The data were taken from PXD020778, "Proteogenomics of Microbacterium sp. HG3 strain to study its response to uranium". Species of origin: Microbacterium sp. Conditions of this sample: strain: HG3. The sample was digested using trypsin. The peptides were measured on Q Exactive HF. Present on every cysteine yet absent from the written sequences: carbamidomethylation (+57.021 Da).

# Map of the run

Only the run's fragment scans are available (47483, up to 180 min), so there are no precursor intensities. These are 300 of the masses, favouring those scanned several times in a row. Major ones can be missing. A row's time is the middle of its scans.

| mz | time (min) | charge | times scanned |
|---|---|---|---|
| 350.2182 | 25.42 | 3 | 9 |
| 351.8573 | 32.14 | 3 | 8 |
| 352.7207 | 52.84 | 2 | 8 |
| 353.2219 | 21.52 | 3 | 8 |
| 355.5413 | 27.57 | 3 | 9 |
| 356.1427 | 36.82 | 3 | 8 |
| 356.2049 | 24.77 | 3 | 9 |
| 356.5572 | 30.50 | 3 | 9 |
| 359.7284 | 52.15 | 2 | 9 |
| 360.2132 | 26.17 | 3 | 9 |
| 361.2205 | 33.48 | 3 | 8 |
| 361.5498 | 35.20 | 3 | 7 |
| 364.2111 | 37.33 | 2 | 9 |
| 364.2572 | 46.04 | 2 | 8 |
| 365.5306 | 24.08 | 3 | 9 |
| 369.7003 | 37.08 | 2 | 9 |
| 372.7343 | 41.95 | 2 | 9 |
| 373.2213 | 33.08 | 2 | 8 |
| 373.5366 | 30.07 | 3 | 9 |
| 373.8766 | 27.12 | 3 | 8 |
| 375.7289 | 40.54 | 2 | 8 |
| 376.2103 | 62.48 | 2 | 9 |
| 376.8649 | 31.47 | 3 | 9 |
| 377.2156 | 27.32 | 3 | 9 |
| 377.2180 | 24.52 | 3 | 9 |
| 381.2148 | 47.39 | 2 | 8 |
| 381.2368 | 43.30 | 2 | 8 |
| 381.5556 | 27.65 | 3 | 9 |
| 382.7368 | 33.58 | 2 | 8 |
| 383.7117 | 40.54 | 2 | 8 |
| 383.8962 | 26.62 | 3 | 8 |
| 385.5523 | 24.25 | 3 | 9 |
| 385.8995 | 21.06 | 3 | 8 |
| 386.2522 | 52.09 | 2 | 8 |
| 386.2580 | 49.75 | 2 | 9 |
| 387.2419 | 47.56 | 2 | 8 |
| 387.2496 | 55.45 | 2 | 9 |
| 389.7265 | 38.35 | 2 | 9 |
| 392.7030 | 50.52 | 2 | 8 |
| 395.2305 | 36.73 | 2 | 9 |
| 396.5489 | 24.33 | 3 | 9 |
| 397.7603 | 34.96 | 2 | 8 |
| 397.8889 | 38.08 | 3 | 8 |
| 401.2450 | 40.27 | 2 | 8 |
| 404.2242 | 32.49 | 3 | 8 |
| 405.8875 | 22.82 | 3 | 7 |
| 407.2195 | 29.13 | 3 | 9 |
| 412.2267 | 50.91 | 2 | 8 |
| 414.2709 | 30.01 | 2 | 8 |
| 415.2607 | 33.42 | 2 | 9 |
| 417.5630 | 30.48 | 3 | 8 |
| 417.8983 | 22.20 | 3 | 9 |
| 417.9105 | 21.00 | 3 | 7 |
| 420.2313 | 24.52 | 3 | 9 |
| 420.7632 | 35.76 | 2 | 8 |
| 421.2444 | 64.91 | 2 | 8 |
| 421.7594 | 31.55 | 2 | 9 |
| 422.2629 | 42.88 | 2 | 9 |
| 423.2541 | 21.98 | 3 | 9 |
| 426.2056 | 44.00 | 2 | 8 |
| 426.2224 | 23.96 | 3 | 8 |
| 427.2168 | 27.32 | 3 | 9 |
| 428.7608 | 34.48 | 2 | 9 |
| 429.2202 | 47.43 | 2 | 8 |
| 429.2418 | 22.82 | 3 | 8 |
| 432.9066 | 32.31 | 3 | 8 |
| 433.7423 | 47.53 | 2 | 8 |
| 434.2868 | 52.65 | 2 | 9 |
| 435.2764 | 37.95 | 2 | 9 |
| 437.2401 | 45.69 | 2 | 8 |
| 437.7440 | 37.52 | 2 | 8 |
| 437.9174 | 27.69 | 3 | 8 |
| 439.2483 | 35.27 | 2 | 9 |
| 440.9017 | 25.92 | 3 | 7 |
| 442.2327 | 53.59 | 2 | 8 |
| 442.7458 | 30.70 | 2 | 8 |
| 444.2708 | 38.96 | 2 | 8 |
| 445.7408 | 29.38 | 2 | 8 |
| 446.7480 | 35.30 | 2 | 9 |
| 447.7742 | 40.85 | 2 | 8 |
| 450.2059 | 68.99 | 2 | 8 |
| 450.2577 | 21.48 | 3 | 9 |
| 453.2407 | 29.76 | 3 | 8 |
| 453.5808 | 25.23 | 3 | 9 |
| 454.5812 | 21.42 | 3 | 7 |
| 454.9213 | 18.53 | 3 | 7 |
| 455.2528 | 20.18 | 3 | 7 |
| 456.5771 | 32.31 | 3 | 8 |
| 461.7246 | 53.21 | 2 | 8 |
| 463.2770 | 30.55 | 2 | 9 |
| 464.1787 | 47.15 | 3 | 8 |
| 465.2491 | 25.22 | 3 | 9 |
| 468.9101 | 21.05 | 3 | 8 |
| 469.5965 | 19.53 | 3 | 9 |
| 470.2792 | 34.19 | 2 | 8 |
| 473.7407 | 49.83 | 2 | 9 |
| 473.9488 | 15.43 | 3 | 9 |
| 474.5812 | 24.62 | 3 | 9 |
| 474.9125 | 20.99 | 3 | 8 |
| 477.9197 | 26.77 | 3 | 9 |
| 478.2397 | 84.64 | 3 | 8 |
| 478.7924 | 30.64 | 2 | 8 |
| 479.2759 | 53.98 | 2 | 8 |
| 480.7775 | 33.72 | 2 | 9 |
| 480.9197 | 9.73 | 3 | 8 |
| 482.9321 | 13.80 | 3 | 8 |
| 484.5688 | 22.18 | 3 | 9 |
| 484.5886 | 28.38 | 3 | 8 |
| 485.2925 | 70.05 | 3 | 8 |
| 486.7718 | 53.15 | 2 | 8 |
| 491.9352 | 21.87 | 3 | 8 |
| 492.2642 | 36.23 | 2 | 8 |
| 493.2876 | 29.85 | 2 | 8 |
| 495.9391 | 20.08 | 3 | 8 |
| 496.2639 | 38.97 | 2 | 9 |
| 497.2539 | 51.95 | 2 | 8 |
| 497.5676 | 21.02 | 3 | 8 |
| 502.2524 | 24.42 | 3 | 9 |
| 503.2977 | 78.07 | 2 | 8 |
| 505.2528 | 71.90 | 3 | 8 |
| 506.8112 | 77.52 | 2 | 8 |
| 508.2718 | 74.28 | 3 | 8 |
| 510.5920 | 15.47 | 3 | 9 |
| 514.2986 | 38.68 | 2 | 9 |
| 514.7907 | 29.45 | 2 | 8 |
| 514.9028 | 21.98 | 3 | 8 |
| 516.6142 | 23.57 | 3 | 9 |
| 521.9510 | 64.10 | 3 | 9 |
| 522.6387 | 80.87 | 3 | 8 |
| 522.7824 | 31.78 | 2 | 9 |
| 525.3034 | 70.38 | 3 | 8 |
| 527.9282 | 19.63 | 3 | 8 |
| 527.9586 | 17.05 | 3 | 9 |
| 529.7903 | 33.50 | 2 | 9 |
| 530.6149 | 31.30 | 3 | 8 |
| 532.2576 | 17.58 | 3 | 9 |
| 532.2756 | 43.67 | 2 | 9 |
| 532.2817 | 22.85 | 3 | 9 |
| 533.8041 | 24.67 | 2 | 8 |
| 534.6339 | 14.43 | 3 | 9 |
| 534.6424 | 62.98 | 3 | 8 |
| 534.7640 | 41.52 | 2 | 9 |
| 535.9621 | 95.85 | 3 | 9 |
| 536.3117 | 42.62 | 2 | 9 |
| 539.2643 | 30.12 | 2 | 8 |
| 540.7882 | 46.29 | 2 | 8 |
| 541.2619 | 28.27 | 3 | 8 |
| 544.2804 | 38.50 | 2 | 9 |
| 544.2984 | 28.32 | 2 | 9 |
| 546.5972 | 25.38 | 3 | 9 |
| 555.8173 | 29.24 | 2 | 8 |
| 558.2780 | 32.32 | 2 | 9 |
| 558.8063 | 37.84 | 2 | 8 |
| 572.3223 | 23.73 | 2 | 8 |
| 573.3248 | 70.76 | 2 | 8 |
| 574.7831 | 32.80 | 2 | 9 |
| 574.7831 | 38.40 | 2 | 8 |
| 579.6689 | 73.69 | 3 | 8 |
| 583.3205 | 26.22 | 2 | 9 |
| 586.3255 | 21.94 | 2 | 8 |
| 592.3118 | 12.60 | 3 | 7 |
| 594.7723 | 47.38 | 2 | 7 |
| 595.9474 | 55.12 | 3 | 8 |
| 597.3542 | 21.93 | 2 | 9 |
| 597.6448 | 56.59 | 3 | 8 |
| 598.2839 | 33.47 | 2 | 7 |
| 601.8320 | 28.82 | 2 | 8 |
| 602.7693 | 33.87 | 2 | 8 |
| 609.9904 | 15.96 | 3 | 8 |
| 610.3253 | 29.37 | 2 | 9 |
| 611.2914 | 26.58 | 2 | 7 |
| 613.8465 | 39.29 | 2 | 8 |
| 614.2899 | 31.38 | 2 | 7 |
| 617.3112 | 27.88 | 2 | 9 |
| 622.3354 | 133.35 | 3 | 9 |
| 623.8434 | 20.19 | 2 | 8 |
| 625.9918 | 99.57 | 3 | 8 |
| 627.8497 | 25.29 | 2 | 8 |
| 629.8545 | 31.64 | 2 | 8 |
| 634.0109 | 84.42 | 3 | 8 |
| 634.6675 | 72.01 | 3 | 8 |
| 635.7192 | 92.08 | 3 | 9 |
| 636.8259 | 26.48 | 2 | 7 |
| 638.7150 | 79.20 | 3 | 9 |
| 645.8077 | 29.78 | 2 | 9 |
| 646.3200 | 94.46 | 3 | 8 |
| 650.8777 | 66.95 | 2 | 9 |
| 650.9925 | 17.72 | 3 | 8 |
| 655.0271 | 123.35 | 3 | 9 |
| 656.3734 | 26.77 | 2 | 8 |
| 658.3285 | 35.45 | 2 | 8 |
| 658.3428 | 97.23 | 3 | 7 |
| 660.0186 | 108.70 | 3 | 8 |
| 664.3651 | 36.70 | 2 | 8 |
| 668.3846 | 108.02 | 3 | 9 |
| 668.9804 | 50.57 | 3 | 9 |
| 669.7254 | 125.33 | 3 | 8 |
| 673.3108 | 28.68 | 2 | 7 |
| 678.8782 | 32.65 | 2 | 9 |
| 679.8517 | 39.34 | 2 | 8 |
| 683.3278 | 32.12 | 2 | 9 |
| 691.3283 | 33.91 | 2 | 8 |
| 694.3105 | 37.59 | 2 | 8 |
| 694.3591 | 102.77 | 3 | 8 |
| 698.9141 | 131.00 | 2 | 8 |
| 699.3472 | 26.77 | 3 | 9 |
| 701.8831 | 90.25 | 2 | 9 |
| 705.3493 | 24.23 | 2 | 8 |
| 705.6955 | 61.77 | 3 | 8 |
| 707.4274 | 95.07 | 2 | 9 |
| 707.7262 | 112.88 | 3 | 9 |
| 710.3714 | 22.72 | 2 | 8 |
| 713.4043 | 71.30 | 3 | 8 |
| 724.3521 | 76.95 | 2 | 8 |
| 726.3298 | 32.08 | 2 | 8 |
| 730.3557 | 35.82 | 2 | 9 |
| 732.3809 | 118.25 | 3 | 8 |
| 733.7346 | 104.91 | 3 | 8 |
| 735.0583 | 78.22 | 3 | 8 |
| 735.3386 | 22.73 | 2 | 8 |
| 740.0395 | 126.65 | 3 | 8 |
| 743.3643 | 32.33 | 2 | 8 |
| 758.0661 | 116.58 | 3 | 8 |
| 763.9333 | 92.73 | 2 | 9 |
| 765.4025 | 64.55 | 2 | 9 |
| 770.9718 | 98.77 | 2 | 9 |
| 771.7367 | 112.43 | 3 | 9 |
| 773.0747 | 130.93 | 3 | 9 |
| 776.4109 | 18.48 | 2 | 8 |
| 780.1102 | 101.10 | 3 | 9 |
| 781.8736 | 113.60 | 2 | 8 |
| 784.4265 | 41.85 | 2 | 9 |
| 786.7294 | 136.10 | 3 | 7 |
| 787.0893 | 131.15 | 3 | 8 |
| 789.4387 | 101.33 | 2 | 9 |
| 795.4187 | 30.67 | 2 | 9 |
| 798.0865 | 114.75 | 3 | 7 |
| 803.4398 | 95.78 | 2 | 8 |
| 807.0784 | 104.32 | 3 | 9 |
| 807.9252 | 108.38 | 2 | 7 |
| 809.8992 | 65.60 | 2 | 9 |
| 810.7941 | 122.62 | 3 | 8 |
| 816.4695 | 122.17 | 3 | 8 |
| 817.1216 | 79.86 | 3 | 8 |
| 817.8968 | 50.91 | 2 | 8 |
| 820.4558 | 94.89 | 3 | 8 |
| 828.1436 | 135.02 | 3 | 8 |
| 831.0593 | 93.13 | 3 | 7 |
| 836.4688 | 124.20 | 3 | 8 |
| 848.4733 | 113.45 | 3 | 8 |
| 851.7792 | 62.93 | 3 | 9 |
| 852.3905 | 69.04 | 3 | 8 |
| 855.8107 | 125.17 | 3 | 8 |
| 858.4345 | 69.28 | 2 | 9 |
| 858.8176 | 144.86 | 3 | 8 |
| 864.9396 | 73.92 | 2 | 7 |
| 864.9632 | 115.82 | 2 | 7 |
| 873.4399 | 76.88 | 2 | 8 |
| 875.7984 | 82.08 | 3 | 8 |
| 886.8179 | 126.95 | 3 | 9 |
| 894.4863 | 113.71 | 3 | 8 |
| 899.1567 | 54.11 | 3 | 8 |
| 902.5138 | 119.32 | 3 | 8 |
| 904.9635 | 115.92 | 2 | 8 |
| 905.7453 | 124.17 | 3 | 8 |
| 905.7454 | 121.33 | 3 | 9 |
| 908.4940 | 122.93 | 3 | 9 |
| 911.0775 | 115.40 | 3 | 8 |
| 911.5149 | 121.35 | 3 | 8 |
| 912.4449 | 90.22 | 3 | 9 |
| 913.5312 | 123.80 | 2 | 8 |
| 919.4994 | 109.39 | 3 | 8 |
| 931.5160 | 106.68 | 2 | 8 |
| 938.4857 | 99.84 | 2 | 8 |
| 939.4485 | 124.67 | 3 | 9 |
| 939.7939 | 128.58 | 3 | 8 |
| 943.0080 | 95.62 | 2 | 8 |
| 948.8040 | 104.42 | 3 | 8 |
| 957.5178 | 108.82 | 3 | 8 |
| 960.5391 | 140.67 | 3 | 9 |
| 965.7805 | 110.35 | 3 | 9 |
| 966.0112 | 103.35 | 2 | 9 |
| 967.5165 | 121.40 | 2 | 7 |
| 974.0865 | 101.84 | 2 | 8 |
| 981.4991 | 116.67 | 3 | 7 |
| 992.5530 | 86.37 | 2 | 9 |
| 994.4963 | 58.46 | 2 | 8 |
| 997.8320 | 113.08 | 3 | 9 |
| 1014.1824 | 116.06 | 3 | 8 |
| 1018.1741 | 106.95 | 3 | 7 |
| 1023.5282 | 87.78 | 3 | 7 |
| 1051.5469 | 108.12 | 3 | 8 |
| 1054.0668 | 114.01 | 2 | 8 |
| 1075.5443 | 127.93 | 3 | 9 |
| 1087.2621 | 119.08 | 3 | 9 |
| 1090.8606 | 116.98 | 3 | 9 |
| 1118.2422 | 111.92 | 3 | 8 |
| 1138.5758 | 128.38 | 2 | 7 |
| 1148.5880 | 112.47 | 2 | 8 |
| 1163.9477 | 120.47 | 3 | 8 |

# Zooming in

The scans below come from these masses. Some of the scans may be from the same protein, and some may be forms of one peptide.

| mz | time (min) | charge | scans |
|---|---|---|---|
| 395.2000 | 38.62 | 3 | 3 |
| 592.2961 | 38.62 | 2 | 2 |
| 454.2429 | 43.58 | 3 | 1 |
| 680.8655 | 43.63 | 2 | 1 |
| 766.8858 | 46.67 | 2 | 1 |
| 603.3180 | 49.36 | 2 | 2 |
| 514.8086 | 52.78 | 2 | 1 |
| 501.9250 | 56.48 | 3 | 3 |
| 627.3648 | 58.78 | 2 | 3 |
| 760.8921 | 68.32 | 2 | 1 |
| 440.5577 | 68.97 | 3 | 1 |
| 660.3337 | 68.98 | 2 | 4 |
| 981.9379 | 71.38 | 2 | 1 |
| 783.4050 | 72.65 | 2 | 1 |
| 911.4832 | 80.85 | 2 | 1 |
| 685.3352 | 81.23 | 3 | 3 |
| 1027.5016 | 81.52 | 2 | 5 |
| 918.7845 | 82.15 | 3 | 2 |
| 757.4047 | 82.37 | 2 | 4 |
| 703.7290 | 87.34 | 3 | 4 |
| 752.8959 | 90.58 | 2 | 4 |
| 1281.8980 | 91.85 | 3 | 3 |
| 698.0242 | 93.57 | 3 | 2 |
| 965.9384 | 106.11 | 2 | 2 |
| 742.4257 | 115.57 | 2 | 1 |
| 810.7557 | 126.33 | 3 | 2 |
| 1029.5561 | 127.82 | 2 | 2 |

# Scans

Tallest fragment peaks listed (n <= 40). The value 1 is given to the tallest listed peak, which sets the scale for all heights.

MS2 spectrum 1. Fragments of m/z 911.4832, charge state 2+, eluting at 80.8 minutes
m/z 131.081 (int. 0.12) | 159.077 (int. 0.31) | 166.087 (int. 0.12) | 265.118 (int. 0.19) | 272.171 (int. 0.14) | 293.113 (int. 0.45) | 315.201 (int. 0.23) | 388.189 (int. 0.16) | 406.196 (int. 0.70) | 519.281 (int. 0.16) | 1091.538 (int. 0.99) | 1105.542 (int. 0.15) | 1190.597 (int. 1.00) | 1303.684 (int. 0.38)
Candidates, best first:
1. EYLLIVGTSSSESALPR, 90%
Source protein: Cation:dicarboxylase symporter family transporter (PWF71_09665, A0AAJ5SL49, Microbacterium maritypicum)
Peak annotations: y12 = 1190.597, y11 = 1091.538, b3 = 406.196, b2 = 293.113, y13 = 1303.684, int(GT) = 159.077, a2 = 265.118, b4 = 519.281, b3-H2O = 388.189, y2 = 272.171, int(GT-CO) = 131.081

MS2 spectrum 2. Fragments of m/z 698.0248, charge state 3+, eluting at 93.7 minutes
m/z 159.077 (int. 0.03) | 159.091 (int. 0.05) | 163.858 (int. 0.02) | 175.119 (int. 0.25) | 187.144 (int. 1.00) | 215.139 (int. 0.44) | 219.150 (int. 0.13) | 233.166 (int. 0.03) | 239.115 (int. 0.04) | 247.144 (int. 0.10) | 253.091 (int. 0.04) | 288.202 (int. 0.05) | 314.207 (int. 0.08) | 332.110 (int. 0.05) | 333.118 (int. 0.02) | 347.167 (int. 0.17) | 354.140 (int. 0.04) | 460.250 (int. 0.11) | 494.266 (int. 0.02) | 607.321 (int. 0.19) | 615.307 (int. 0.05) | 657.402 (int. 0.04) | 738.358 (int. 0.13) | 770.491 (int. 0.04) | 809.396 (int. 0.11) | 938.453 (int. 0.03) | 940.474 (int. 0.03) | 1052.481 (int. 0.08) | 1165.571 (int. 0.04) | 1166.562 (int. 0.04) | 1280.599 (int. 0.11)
Candidates, best first:
1. TIVFITHDLNEAMFLGDR, 99%
Source protein: Betaine/proline/choline family ABC transporter ATP-binding protein (NMQ05_00690, A0ACD4B6F9, Microbacterium maritypicum)
Peak annotations: a2 = 187.144, b2 = 215.139, y1 = 175.119, y5 = 607.321, y3 = 347.167, int(VF-CO) = 219.150, y6 = 738.358, y4 = 460.250, y7 = 809.396, y11 = 1280.599, int(VF) = 247.144, b3 = 314.207, y9 = 1052.481, int(THD) = 354.140, int(TH) = 239.115, b6-H2O = 657.402, int(HD) = 253.091, y10 = 1165.571, y8 = 938.453

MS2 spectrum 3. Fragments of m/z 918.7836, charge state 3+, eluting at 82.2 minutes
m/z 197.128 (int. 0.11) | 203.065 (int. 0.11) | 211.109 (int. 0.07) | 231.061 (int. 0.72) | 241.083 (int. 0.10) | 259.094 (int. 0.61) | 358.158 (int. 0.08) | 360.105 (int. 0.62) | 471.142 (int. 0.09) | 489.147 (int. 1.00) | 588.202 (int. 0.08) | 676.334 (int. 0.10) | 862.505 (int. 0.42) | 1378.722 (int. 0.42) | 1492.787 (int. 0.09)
Candidates, best first:
1. DDEEVPVYSTQITGATADPVKDYLK, 60%
2. none of these, 40%
Peak annotations: b4 = 489.147, b2 = 231.061, b3 = 360.105, int(EE) = 259.094, y7 = 862.505, y13 = 1378.722, a2 = 203.065, int(VP) = 197.128, int(EE-H2O) = 241.083, int(PVYSTQ) = 676.334, int(EEV) = 358.158

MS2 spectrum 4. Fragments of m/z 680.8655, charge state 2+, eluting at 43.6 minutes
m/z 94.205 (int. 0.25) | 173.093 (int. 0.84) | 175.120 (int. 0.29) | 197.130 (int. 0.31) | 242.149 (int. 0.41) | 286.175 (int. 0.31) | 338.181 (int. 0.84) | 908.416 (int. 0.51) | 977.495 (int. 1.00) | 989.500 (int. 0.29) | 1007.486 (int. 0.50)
Candidates, best first:
1. TALVSLSHVDYR, 90%
Source protein: Kynureninase (PWF71_14335, A0AAJ6AMB6, Microbacterium maritypicum)
Peak annotations: b2 = 173.093, y2 = 338.181, b3 = 286.175, y1 = 175.120

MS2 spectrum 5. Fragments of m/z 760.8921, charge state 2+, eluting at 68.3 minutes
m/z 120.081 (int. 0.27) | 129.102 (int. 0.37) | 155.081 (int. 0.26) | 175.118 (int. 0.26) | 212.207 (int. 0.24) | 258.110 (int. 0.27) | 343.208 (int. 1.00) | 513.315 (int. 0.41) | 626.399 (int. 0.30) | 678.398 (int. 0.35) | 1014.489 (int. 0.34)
Candidates, best first:
1. IGEAM[Oxidation]DYVLAVAPR, 90%
Peak annotations: y3 = 343.208, y5 = 513.315, y6 = 626.399, int(GEA) = 258.110, y1 = 175.118

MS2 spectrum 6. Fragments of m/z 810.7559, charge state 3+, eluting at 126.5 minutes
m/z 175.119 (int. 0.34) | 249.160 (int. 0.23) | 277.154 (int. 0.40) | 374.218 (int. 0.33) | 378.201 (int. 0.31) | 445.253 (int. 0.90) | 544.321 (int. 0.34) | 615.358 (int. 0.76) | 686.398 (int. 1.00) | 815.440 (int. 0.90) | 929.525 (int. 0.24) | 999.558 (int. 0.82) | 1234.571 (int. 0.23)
Candidates, best first:
1. YLTPDGSIAEEGVVALEAAVAQAR, 90%
Peak annotations: y7 = 686.398, y8 = 815.440, y4 = 445.253, y10 = 999.558, y6 = 615.358, b2 = 277.154, y1 = 175.119, y5 = 544.321, y3 = 374.218, b3 = 378.201, a2 = 249.160

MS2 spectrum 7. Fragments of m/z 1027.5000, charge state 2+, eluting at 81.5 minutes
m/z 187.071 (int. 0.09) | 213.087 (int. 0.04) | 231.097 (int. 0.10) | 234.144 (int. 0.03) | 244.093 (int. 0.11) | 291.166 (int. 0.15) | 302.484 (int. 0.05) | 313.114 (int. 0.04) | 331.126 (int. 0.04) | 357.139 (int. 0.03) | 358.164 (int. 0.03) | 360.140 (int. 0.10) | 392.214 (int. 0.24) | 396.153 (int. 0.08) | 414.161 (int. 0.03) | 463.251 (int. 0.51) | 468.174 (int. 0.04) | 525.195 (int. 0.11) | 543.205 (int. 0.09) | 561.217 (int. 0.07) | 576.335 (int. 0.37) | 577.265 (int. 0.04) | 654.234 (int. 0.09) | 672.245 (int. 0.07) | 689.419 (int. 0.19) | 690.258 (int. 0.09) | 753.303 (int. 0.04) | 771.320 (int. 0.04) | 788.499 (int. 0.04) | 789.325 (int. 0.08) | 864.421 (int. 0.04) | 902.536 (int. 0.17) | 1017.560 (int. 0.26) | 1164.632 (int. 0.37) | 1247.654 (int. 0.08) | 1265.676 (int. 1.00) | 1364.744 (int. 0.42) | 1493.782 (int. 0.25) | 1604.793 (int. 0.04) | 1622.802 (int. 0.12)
Candidates, best first:
1. ADGSTEEVTFDNVIIATGSK, 99%
Peak annotations: y12 = 1265.676, y5 = 463.251, y13 = 1364.744, y11 = 1164.632, y6 = 576.335, y10 = 1017.560, y14 = 1493.782, y4 = 392.214, y7 = 689.419, y9 = 902.536, y3 = 291.166, b3 = 244.093, int(TE) = 231.097, int(TEE) = 360.140, b6-H2O = 543.205, b7 = 690.258, b2 = 187.071, y12-H2O = 1247.654, b8 = 789.325, b6 = 561.217, b7-H2O = 672.245, b4 = 331.126, b4-H2O = 313.114, b8-H2O = 771.320, int(TE-H2O) = 213.087, y2 = 234.144, int(EEV) = 358.164, b5-H2O = 414.161

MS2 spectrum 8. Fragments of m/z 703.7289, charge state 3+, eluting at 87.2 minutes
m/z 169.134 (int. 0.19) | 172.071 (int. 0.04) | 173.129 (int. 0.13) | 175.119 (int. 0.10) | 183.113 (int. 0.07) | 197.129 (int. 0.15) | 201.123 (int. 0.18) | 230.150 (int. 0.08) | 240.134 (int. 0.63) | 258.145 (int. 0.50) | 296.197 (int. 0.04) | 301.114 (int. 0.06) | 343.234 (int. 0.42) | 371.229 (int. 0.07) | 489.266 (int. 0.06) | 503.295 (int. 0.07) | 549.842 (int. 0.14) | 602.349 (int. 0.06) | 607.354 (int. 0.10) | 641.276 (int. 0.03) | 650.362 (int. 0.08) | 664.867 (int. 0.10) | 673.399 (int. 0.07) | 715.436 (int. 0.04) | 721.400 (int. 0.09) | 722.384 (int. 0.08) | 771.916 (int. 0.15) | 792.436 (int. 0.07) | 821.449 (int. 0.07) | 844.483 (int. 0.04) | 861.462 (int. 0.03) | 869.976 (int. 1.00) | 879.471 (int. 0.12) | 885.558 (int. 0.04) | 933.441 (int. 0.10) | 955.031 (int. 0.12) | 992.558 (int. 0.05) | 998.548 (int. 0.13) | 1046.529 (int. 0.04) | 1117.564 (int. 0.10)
Candidates, best first:
1. ISGLPVVDDDGRLVGIITNR, 99%
Peak annotations: y16(2+) = 869.976, b3-H2O = 240.134, b3 = 258.145, a4 = 343.234, int(PV-CO) = 169.134, b2 = 201.123, int(PV) = 197.129, y14(2+) = 771.916, y10(2+) = 549.842, a2 = 173.129, y19(2+) = 998.548, y18(2+) = 955.031, y1 = 175.119, y11(2+) = 607.354, y12(2+) = 664.867, y13(2+) = 722.384, a3 = 230.150, y15(2+) = 821.449, y6 = 673.399, b2-H2O = 183.113, y4 = 503.295, b4 = 371.229, int(PVV) = 296.197, y8 = 885.558, y16-NH3(2+) = 861.462, int(PVVDDD) = 641.276

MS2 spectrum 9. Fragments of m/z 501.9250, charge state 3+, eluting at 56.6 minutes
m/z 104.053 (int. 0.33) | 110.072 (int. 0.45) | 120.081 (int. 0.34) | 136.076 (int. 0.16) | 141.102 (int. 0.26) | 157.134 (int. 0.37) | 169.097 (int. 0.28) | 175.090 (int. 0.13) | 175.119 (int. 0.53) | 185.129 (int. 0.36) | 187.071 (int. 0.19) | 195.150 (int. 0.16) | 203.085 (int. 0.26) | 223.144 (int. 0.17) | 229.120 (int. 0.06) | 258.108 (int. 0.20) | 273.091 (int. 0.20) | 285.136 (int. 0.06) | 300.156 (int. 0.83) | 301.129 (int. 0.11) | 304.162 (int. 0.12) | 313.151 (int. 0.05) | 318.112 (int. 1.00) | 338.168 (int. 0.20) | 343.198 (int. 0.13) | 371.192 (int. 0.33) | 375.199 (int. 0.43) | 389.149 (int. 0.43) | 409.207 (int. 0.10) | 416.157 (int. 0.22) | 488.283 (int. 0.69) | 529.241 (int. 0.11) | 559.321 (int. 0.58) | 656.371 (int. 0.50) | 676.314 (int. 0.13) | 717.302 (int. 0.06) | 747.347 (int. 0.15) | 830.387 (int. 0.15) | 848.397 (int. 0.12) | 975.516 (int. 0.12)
Candidates, best first:
1. IDYHFATPALAER, 99%
Peak annotations: y4 = 488.283, y5 = 559.321, y1 = 175.119, y6 = 656.371, immonium H = 110.072, y3 = 375.199, int(AL-CO) = 157.134, int(AL) = 185.129, immonium F = 120.081, int(PA) = 169.097, int(PA-CO) = 141.102, int(DYH) = 416.157, immonium Y = 136.076, b7-H2O = 830.387, b6 = 747.347, b5 = 676.314, b7 = 848.397, y2 = 304.162, int(YH) = 301.129, b4 = 529.241, b2 = 229.120, int(HF) = 285.136

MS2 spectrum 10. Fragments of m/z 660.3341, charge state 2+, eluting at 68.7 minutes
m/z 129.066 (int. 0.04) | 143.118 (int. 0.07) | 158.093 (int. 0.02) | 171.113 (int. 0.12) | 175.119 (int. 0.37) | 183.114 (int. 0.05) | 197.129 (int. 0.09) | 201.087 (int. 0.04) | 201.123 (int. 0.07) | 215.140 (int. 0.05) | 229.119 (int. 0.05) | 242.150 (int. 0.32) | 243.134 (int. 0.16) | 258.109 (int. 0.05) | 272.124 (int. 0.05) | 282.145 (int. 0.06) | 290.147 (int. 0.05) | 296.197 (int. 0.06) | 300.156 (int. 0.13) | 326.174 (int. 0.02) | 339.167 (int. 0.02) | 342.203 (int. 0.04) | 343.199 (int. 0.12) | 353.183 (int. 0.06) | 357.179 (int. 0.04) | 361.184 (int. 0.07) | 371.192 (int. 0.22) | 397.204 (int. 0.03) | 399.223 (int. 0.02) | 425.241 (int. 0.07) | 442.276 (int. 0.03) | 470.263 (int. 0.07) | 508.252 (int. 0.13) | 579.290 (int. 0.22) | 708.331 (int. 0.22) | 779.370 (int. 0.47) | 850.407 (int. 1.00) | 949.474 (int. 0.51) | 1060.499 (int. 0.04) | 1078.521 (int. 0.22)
Candidates, best first:
1. AGLEVAAEAFADR, 99%
Peak annotations: y8 = 850.407, y9 = 949.474, y7 = 779.370, y1 = 175.119, b3 = 242.150, y10 = 1078.521, b4 = 371.192, y5 = 579.290, y6 = 708.331, int(LE) = 243.134, int(GLE) = 300.156, y4 = 508.252, a4 = 343.199, int(GL) = 171.113, int(EV-CO) = 201.123, int(GL-CO) = 143.118, y3 = 361.184, b5 = 470.263, int(GLE-H2O) = 282.145, b4-H2O = 353.183, int(LE-CO) = 215.140, int(AAE) = 272.124, int(EV) = 229.119, y2 = 290.147, int(LEV) = 342.203, int(AE) = 201.087, y10-H2O = 1060.499, b2 = 129.066, int(GLEV) = 399.223, y1-NH3 = 158.093

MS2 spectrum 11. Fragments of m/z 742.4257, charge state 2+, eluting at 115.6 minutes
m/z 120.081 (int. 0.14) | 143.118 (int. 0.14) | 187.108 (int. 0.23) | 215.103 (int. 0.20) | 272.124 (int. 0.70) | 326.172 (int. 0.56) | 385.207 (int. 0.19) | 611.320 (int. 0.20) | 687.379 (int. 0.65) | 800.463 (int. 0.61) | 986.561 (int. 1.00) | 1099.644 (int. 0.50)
Candidates, best first:
1. DVGLISVLGAVDAVR, 90%
Source protein: ABC transporter permease (DC432_12480, A0A2T7W7P2, Microbacterium testaceum)
Peak annotations: y10 = 986.561, b3 = 272.124, y7 = 687.379, y8 = 800.463, y11 = 1099.644, a2 = 187.108, b2 = 215.103, b4 = 385.207

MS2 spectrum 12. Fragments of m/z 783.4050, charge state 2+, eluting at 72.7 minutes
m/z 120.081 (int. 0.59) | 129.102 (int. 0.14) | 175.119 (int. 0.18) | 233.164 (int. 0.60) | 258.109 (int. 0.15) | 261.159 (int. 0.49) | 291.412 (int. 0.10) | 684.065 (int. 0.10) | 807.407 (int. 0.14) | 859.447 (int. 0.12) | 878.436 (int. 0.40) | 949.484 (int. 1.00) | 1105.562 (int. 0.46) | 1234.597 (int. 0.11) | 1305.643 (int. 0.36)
Candidates, best first:
1. FLAEGVAAETGMTLR, 99%
Source protein: Kynureninase (PWF71_14335, A0AAJ6AMB6, Microbacterium maritypicum)
Peak annotations: y9 = 949.484, a2 = 233.164, immonium F = 120.081, b2 = 261.159, y11 = 1105.562, y8 = 878.436, y13 = 1305.643, y1 = 175.119, int(AEG) = 258.109, y7 = 807.407, y12 = 1234.597

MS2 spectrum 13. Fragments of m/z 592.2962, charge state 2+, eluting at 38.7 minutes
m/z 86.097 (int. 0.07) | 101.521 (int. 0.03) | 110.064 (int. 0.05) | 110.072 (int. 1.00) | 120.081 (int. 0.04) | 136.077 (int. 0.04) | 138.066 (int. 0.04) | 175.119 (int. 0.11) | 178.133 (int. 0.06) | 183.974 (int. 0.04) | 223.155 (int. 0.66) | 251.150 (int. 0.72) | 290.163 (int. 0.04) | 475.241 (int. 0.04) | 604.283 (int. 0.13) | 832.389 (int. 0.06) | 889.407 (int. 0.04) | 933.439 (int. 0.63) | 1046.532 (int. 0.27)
Candidates, best first:
1. HLTLDEWNR, 99%
Peak annotations: immonium H = 110.072, b2 = 251.150, a2 = 223.155, y7 = 933.439, y8 = 1046.532, y4 = 604.283, y1 = 175.119, immonium L/I = 86.097, y6 = 832.389, y3 = 475.241

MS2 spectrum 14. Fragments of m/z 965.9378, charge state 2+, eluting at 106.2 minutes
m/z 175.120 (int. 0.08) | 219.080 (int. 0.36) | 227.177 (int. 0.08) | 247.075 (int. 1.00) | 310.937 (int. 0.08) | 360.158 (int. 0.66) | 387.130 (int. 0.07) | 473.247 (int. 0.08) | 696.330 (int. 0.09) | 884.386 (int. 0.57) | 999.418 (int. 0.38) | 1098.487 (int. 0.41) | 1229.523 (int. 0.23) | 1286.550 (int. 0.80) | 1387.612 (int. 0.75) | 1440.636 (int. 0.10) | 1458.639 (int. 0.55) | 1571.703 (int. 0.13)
Candidates, best first:
1. DMILATGMVDGMESSFAR, 99%
Peak annotations: b2 = 247.075, y12 = 1286.550, y13 = 1387.612, b3 = 360.158, y8 = 884.386, y14 = 1458.639, y10 = 1098.487, y9 = 999.418, a2 = 219.080, y11 = 1229.523, y15 = 1571.703, y14-H2O = 1440.636, y6 = 696.330, y1 = 175.120, int(IL) = 227.177, b4 = 473.247

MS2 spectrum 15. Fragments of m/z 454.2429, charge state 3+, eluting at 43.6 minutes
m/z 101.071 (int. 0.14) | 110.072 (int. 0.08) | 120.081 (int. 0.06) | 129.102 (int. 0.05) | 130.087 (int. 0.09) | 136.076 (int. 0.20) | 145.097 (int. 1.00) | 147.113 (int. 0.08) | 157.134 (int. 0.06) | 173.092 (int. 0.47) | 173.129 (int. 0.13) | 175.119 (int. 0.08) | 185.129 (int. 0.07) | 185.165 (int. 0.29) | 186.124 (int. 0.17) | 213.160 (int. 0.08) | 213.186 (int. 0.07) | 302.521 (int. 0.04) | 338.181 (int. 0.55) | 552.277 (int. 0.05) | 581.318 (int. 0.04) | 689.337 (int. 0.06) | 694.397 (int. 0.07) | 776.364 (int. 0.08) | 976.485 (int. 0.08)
The same neutral mass as scan 4, at another charge and at about the same time. Recurring here: that scan's b2, y1 and y2.
Candidates, best first:
1. TALVSLSHVDYR, 90%
Source protein: Kynureninase (PWF71_14335, A0AAJ6AMB6, Microbacterium maritypicum)
Peak annotations: a2 = 145.097, y2 = 338.181, b2 = 173.092, int(LV-CO) = 185.165, immonium Y = 136.076, y6 = 776.364, y1 = 175.119, immonium H = 110.072, y8 = 976.485, int(LV) = 213.160, int(AL) = 185.129, y5 = 689.337, int(AL-CO) = 157.134, y4 = 552.277

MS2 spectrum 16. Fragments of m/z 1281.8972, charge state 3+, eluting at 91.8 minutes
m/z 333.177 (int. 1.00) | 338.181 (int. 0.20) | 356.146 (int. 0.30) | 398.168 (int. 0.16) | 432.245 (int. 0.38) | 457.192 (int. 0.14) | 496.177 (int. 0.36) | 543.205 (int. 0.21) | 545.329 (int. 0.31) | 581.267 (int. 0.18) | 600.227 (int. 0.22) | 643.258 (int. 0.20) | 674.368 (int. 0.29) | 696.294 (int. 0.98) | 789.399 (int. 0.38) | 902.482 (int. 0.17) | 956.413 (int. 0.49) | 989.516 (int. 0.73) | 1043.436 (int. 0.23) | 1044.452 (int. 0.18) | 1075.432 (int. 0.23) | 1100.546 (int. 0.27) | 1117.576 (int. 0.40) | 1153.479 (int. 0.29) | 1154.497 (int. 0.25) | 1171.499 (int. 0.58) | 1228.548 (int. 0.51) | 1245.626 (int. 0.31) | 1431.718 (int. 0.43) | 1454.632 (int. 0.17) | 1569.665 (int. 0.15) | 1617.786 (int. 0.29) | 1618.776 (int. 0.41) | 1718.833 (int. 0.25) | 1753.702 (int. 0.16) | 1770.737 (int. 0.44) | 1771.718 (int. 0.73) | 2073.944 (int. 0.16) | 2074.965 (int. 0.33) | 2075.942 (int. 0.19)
Candidates, best first:
1. TVHDQDPYSQGPQDSDPEETGEWQQSLDELVDAK, 99%
Peak annotations: y3 = 333.177, b6 = 696.294, y9 = 989.516, b10 = 1171.499, b8 = 956.413, b16 = 1770.737, y12 = 1431.718, y14 isotope = 1618.776, y10 = 1117.576, y4 = 432.245, y7 = 789.399, int(HDQD) = 496.177, y11 = 1245.626, y5 = 545.329, int(PEE) = 356.146, y6 = 674.368, y14 = 1617.786, b10-H2O = 1153.479, y10-NH3 = 1100.546, y15 = 1718.833, b9 = 1043.436, int(PQDSD) = 543.205, int(PEETGE) = 643.258, b3 = 338.181, b5 = 581.267, y8 = 902.482, y18 = 2073.944, int(GPQD) = 398.168, b16-NH3 = 1753.702, int(PEET) = 457.192

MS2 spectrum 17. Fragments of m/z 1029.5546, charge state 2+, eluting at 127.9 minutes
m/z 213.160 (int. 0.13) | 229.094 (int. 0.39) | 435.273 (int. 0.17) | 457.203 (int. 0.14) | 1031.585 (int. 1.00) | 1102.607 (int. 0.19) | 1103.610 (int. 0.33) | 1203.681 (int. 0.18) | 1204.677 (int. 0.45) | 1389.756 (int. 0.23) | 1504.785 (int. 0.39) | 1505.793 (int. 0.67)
Candidates, best first:
1. IVNNLDWTAPLSAIDFLR, 90%
Source protein: Tyrosine--tRNA ligase (tyrS, A0AAD3ZYT3, Microbacterium maritypicum)
Peak annotations: y9 = 1031.585, y13 isotope = 1505.793, int(NN) = 229.094, y13 = 1504.785, y12 = 1389.756, y11 = 1203.681, y3 = 435.273, int(NNLD) = 457.203, b2 = 213.160

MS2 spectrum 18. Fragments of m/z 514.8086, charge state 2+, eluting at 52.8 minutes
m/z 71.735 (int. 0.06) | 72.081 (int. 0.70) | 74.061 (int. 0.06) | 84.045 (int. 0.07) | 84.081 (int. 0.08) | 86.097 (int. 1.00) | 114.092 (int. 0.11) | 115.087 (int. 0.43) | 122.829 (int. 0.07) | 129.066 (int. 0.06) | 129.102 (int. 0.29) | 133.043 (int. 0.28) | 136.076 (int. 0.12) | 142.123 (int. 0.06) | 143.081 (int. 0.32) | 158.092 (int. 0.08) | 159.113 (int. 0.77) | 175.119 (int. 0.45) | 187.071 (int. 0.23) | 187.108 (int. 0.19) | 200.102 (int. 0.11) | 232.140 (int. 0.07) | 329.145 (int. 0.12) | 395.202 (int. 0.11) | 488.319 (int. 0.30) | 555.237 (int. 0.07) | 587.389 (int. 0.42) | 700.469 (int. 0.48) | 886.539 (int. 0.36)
Candidates, best first:
1. AAGELVTLVR, 99%
Peak annotations: immonium L/I = 86.097, immonium V = 72.081, y6 = 700.469, y1 = 175.119, a2 = 115.087, y5 = 587.389, y8 = 886.539, b2 = 143.081, y4 = 488.319, int(GE) = 187.071, b4 = 329.145, b3 = 200.102, y1-NH3 = 158.092, immonium E-H2O = 84.045, immonium T = 74.061, int(AG) = 129.066

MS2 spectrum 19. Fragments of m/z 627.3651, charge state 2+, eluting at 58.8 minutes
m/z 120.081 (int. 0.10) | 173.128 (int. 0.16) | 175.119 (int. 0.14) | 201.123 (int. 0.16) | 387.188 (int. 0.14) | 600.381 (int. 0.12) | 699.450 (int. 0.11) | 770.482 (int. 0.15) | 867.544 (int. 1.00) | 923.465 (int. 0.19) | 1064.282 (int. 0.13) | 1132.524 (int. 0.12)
Candidates, best first:
1. ADVTPAVAVAAIR, 90%
Source protein: LysR family transcriptional regulator (MLI01_29650, A0A4Y4BCC3, Microbacterium maritypicum)
Peak annotations: y9 = 867.544, int(VT-CO) = 173.128, int(VT) = 201.123, y8 = 770.482, b4 = 387.188, y1 = 175.119, y6 = 600.381, y7 = 699.450

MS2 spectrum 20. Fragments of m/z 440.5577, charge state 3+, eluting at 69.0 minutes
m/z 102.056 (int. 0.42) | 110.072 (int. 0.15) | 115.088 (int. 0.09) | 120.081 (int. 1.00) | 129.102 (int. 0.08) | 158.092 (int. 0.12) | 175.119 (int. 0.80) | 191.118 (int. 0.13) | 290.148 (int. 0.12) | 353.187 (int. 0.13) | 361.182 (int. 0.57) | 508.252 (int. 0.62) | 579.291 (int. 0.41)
The same neutral mass as scan 10, in a different charge state and at about the same time. Shared peaks include that scan's y1, y2, y3, y4 and y5.
Candidates, best first:
1. AGLEVAAEAFADR, 90%
Peak annotations: immonium F = 120.081, y1 = 175.119, y4 = 508.252, y3 = 361.182, immonium E = 102.056, y5 = 579.291, b4-H2O = 353.187, y2 = 290.148, y1-NH3 = 158.092

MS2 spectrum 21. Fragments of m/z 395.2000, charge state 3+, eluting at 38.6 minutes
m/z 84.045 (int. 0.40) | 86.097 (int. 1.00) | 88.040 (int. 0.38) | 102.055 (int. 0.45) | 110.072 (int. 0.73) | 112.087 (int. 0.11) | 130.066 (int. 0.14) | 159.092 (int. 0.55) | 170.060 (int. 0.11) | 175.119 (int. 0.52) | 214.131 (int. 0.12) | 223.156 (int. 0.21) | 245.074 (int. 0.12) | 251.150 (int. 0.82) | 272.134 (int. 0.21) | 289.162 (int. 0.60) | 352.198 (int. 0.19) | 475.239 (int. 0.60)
The same neutral mass as scan 13, in a different charge state and at about the same time. The peaks in common include that scan's b2, y1 and y3.
Candidates, best first:
1. HLTLDEWNR, 99%
Peak annotations: immonium L/I = 86.097, b2 = 251.150, immonium H = 110.072, y2 = 289.162, y3 = 475.239, immonium W = 159.092, y1 = 175.119, immonium E = 102.055, immonium E-H2O = 84.045, immonium D = 88.040, y2-NH3 = 272.134, a2 = 223.156, b3 = 352.198, int(DE) = 245.074, immonium R-NH3 = 112.087

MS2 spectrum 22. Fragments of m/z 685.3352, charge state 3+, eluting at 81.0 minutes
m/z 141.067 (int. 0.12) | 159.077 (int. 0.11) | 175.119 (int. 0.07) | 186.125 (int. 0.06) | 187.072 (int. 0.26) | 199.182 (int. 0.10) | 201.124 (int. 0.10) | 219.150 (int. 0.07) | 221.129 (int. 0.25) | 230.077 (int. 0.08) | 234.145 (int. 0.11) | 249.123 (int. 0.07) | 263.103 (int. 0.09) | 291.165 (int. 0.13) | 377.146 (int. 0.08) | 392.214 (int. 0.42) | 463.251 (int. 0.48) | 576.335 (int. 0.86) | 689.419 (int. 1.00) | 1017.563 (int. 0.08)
The same neutral mass as scan 7, at another charge and at about the same time. Shared peaks include scan 7's b2, y2, y3, y4, y5, y6, y7 and y10.
Candidates, best first:
1. ADGSTEEVTFDNVIIATGSK, 90%
Peak annotations: y7 = 689.419, y6 = 576.335, y5 = 463.251, y4 = 392.214, b2 = 187.072, int(TF-CO) = 221.129, y3 = 291.165, y2 = 234.145, a2 = 159.077, int(VT) = 201.124, int(FD) = 263.103, int(FDN) = 377.146, y10 = 1017.563, int(DN) = 230.077, int(TF) = 249.123

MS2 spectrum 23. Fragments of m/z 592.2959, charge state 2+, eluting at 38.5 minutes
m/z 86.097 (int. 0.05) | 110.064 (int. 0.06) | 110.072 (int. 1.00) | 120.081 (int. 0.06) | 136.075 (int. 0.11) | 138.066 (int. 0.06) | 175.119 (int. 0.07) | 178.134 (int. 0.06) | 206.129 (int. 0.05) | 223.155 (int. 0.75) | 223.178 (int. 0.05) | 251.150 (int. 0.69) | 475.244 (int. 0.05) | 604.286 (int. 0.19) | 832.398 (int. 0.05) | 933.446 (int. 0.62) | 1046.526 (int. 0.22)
Same precursor as scan 13 and at about the same time. Recurring here: scan 13's b2, y1, y3, y4, y6, y7 and y8.
Candidates, best first:
1. HLTLDEWNR, 99%
Peak annotations: immonium H = 110.072, a2 = 223.155, b2 = 251.150, y7 = 933.446, y8 = 1046.526, y4 = 604.286, y1 = 175.119, immonium L/I = 86.097, y3 = 475.244, y6 = 832.398

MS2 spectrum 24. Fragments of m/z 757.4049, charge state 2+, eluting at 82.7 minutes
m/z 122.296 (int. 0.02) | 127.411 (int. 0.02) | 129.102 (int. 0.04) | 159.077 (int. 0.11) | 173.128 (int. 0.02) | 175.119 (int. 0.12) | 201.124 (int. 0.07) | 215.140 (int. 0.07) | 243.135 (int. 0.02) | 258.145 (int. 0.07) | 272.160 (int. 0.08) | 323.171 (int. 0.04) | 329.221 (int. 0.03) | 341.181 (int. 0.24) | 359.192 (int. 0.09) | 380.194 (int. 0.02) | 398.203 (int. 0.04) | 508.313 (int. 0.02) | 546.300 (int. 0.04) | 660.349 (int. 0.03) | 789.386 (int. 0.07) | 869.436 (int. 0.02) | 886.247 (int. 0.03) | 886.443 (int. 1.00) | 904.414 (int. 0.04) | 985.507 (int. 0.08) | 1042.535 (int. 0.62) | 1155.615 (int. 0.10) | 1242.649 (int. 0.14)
Candidates, best first:
1. TGLSIGVPEEVAWR, 99%
Peak annotations: y7 = 886.443, y9 = 1042.535, b4-H2O = 341.181, y11 = 1242.649, y1 = 175.119, b2 = 159.077, y10 = 1155.615, b4 = 359.192, b3 = 272.160, y8 = 985.507, int(LS) = 201.124, y6 = 789.386, int(GLS) = 258.145, y5 = 660.349, int(LS-CO) = 173.128

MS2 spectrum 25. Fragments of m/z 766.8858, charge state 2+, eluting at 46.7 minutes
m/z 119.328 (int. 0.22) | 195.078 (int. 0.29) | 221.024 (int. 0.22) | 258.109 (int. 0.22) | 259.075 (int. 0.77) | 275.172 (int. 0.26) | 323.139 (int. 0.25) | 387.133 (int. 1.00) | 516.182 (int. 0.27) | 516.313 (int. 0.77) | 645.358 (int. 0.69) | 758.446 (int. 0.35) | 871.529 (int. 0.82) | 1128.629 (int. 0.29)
Candidates, best first:
1. EM[Oxidation]QEQLLELQQK, 99%
Source protein: Betaine/proline/choline family ABC transporter ATP-binding protein (NMQ05_00690, A0ACD4B6F9, Microbacterium maritypicum)
Peak annotations: b3-H2O = 387.133, y7 = 871.529, y4 = 516.313, b2-H2O = 259.075, y5 = 645.358, y6 = 758.446, y9 = 1128.629, b4-H2O = 516.182, y2 = 275.172, int(QE) = 258.109

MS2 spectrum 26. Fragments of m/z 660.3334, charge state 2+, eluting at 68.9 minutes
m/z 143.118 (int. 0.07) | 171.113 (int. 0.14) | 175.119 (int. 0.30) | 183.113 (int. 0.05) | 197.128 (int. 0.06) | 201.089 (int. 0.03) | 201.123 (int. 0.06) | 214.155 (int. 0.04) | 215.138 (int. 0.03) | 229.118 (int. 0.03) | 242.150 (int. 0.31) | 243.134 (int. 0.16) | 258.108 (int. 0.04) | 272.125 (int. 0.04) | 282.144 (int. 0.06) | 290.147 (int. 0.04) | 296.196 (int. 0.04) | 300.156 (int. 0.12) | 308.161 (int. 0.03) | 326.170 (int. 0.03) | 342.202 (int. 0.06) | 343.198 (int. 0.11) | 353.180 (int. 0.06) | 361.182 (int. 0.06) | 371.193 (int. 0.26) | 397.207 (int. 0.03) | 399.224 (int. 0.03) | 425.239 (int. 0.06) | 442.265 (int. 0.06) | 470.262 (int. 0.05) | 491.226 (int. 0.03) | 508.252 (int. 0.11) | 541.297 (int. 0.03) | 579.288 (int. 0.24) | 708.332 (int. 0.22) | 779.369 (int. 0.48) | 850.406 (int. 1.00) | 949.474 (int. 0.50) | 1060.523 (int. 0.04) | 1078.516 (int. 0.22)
The same neutral mass as scan 20, in a different charge state and at about the same time. Recurring here: scan 20's y1, y2, y3, y4 and y5.
Candidates, best first:
1. AGLEVAAEAFADR, 99%
Peak annotations: y8 = 850.406, y9 = 949.474, y7 = 779.369, b3 = 242.150, y1 = 175.119, b4 = 371.193, y5 = 579.288, y6 = 708.332, y10 = 1078.516, int(LE) = 243.134, int(GL) = 171.113, int(GLE) = 300.156, a4 = 343.198, y4 = 508.252, int(GL-CO) = 143.118, a5 = 442.265, b4-H2O = 353.180, y3 = 361.182, int(EV-CO) = 201.123, int(GLE-H2O) = 282.144, int(LEV) = 342.202, b5 = 470.262, a3 = 214.155, y2 = 290.147, int(AAE) = 272.125, int(EV) = 229.118, int(AE) = 201.089, int(GLEV) = 399.224, b6 = 541.297, int(LE-CO) = 215.138, y4-NH3 = 491.226

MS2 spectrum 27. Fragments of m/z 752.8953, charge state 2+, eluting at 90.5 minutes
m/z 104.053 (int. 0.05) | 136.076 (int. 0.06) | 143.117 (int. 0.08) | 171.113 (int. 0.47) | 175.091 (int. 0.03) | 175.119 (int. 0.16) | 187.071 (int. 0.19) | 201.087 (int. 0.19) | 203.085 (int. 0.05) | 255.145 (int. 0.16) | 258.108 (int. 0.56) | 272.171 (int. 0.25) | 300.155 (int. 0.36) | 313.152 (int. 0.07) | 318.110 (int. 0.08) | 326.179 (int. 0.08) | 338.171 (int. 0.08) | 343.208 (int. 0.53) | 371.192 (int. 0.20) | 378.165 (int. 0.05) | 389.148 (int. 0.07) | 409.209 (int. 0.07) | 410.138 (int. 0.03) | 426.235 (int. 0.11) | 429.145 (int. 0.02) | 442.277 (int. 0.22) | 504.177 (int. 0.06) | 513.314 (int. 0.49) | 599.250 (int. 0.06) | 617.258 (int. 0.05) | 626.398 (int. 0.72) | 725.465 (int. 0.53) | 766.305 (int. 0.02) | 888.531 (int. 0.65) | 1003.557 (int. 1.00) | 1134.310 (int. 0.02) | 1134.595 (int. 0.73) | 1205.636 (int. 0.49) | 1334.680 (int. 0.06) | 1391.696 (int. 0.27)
Compared with scan 5, this peptide measures about 15.99 Da lighter. Recurring here: that scan's y1, y3, y5 and y6.
Candidates, best first:
1. IGEAMDYVLAVAPR, 99%
Peak annotations: y9 = 1003.557, y10 = 1134.595, y6 = 626.398, y8 = 888.531, int(GEA) = 258.108, y7 = 725.465, y3 = 343.208, y5 = 513.314, y11 = 1205.636, b2 = 171.113, b3 = 300.155, y13 = 1391.696, y2 = 272.171, y4 = 442.277, b4 = 371.192, int(GE) = 187.071, int(EA) = 201.087, y2-NH3 = 255.145, y1 = 175.119, int(AMD) = 318.110, y3-NH3 = 326.179, a2 = 143.117, int(GEAM) = 389.148, b6-H2O = 599.250, y12 = 1334.680, immonium Y = 136.076, int(DYV) = 378.165, int(AM) = 203.085, immonium M = 104.053, b6 = 617.258, int(AM-CO) = 175.091, int(MDY) = 410.138

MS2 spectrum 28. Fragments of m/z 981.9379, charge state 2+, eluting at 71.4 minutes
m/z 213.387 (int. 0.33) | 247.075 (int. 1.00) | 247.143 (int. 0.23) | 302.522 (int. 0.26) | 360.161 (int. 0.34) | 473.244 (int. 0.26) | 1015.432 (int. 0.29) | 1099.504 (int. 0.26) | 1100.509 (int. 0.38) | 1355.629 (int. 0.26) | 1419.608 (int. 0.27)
Relative to scan 14, the neutral mass is about 32.00 Da heavier. The peaks in common include that scan's b2, b3 and b4. Shifted by that mass: that scan's y13 to 1419.608.
Candidates, best first:
1. DMILATGM[Oxidation]VDGM[Oxidation]ESSFAR, 90%
Peak annotations: b2 = 247.075, b3 = 360.161, y9 = 1015.432, y13 = 1419.608, b4 = 473.244

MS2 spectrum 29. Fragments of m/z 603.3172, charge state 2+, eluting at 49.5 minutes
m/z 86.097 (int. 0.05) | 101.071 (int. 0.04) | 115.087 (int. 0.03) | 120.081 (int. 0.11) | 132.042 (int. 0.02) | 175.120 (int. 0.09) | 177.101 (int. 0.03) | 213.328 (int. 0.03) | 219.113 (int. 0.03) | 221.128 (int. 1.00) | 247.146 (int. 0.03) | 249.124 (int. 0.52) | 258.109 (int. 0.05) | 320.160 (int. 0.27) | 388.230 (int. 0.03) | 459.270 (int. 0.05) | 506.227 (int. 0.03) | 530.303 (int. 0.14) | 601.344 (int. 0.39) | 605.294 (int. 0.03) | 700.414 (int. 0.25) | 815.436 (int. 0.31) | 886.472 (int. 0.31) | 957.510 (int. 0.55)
Candidates, best first:
1. TFAADVAAAGGVR, 99%
Source protein: Pseudouridine synthase (PWF71_06485, A0AAJ5VDL9, Microbacterium maritypicum)
Peak annotations: a2 = 221.128, y11 = 957.510, b2 = 249.124, y7 = 601.344, y9 = 815.436, y10 = 886.472, b3 = 320.160, y8 = 700.414, y6 = 530.303, immonium F = 120.081, y1 = 175.120, int(AAD) = 258.109, y5 = 459.270, b5 = 506.227, y4 = 388.230, b6 = 605.294, int(FA) = 219.113

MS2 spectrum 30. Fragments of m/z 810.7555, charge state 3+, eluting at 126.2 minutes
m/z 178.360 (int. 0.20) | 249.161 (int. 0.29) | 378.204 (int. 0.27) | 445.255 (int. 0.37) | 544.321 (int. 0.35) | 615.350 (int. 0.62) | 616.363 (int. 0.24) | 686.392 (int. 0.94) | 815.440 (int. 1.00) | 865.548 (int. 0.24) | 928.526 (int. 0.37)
Same precursor as scan 6 and at about the same time. Shared peaks include that scan's b3, y4, y5, y6, y7 and y8.
Candidates, best first:
1. YLTPDGSIAEEGVVALEAAVAQAR, 90%
Peak annotations: y8 = 815.440, y7 = 686.392, y6 = 615.350, y9 = 928.526, y4 = 445.255, y5 = 544.321, a2 = 249.161, b3 = 378.204

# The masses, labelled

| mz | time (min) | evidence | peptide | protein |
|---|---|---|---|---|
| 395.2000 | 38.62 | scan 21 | HLTLDEWNR | - |
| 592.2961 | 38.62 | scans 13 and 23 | HLTLDEWNR | - |
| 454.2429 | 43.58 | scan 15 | TALVSLSHVDYR | Kynureninase (A0AAJ6AMB6) |
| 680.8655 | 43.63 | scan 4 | TALVSLSHVDYR | Kynureninase (A0AAJ6AMB6) |
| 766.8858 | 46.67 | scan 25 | EM[Oxidation]QEQLLELQQK | Betaine/proline/choline family ABC transporter ATP-binding protein (A0ACD4B6F9) |
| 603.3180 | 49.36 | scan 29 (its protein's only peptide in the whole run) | TFAADVAAAGGVR | Pseudouridine synthase (A0AAJ5VDL9) (rests on one peptide) |
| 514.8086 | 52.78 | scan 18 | AAGELVTLVR | - |
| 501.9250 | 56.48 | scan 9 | IDYHFATPALAER | - |
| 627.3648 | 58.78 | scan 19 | ADVTPAVAVAAIR | LysR family transcriptional regulator (A0A4Y4BCC3) |
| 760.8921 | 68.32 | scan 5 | IGEAM[Oxidation]DYVLAVAPR | - |
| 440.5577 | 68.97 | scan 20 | AGLEVAAEAFADR | - |
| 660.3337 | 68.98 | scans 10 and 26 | AGLEVAAEAFADR | - |
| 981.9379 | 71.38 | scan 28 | DMILATGM[Oxidation]VDGM[Oxidation]ESSFAR | - |
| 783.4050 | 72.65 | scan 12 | FLAEGVAAETGMTLR | Kynureninase (A0AAJ6AMB6) |
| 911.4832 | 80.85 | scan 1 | EYLLIVGTSSSESALPR | Cation:dicarboxylase symporter family transporter (A0AAJ5SL49) |
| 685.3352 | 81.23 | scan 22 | ADGSTEEVTFDNVIIATGSK | - |
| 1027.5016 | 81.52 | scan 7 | ADGSTEEVTFDNVIIATGSK | - |
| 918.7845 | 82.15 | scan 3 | DDEEVPVYSTQITGATADPVKDYLK (uncertain) | - |
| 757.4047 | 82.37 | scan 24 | TGLSIGVPEEVAWR | - |
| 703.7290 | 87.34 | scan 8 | ISGLPVVDDDGRLVGIITNR | - |
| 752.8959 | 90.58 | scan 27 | IGEAMDYVLAVAPR | - |
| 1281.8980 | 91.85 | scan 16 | TVHDQDPYSQGPQDSDPEETGEWQQSLDELVDAK | - |
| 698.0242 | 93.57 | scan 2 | TIVFITHDLNEAMFLGDR | Betaine/proline/choline family ABC transporter ATP-binding protein (A0ACD4B6F9) |
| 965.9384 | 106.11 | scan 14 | DMILATGMVDGMESSFAR | - |
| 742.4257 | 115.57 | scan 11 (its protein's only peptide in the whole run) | DVGLISVLGAVDAVR | ABC transporter permease (A0A2T7W7P2) (rests on one peptide) |
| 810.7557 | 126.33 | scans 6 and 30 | YLTPDGSIAEEGVVALEAAVAQAR | - |
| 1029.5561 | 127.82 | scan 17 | IVNNLDWTAPLSAIDFLR | tyrS |

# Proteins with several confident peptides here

- Scans 2 and 25: 2 peptides of Betaine/proline/choline family ABC transporter ATP-binding protein (NMQ05_00690, A0ACD4B6F9, Microbacterium maritypicum). These scans cover residues 201-212 and 216-233 of its 433 residues.
- Scans 4, 12 and 15: 2 peptides of Kynureninase (PWF71_14335, A0AAJ6AMB6, Microbacterium maritypicum). These scans cover residues 137-151 and 174-185 of its 412 residues.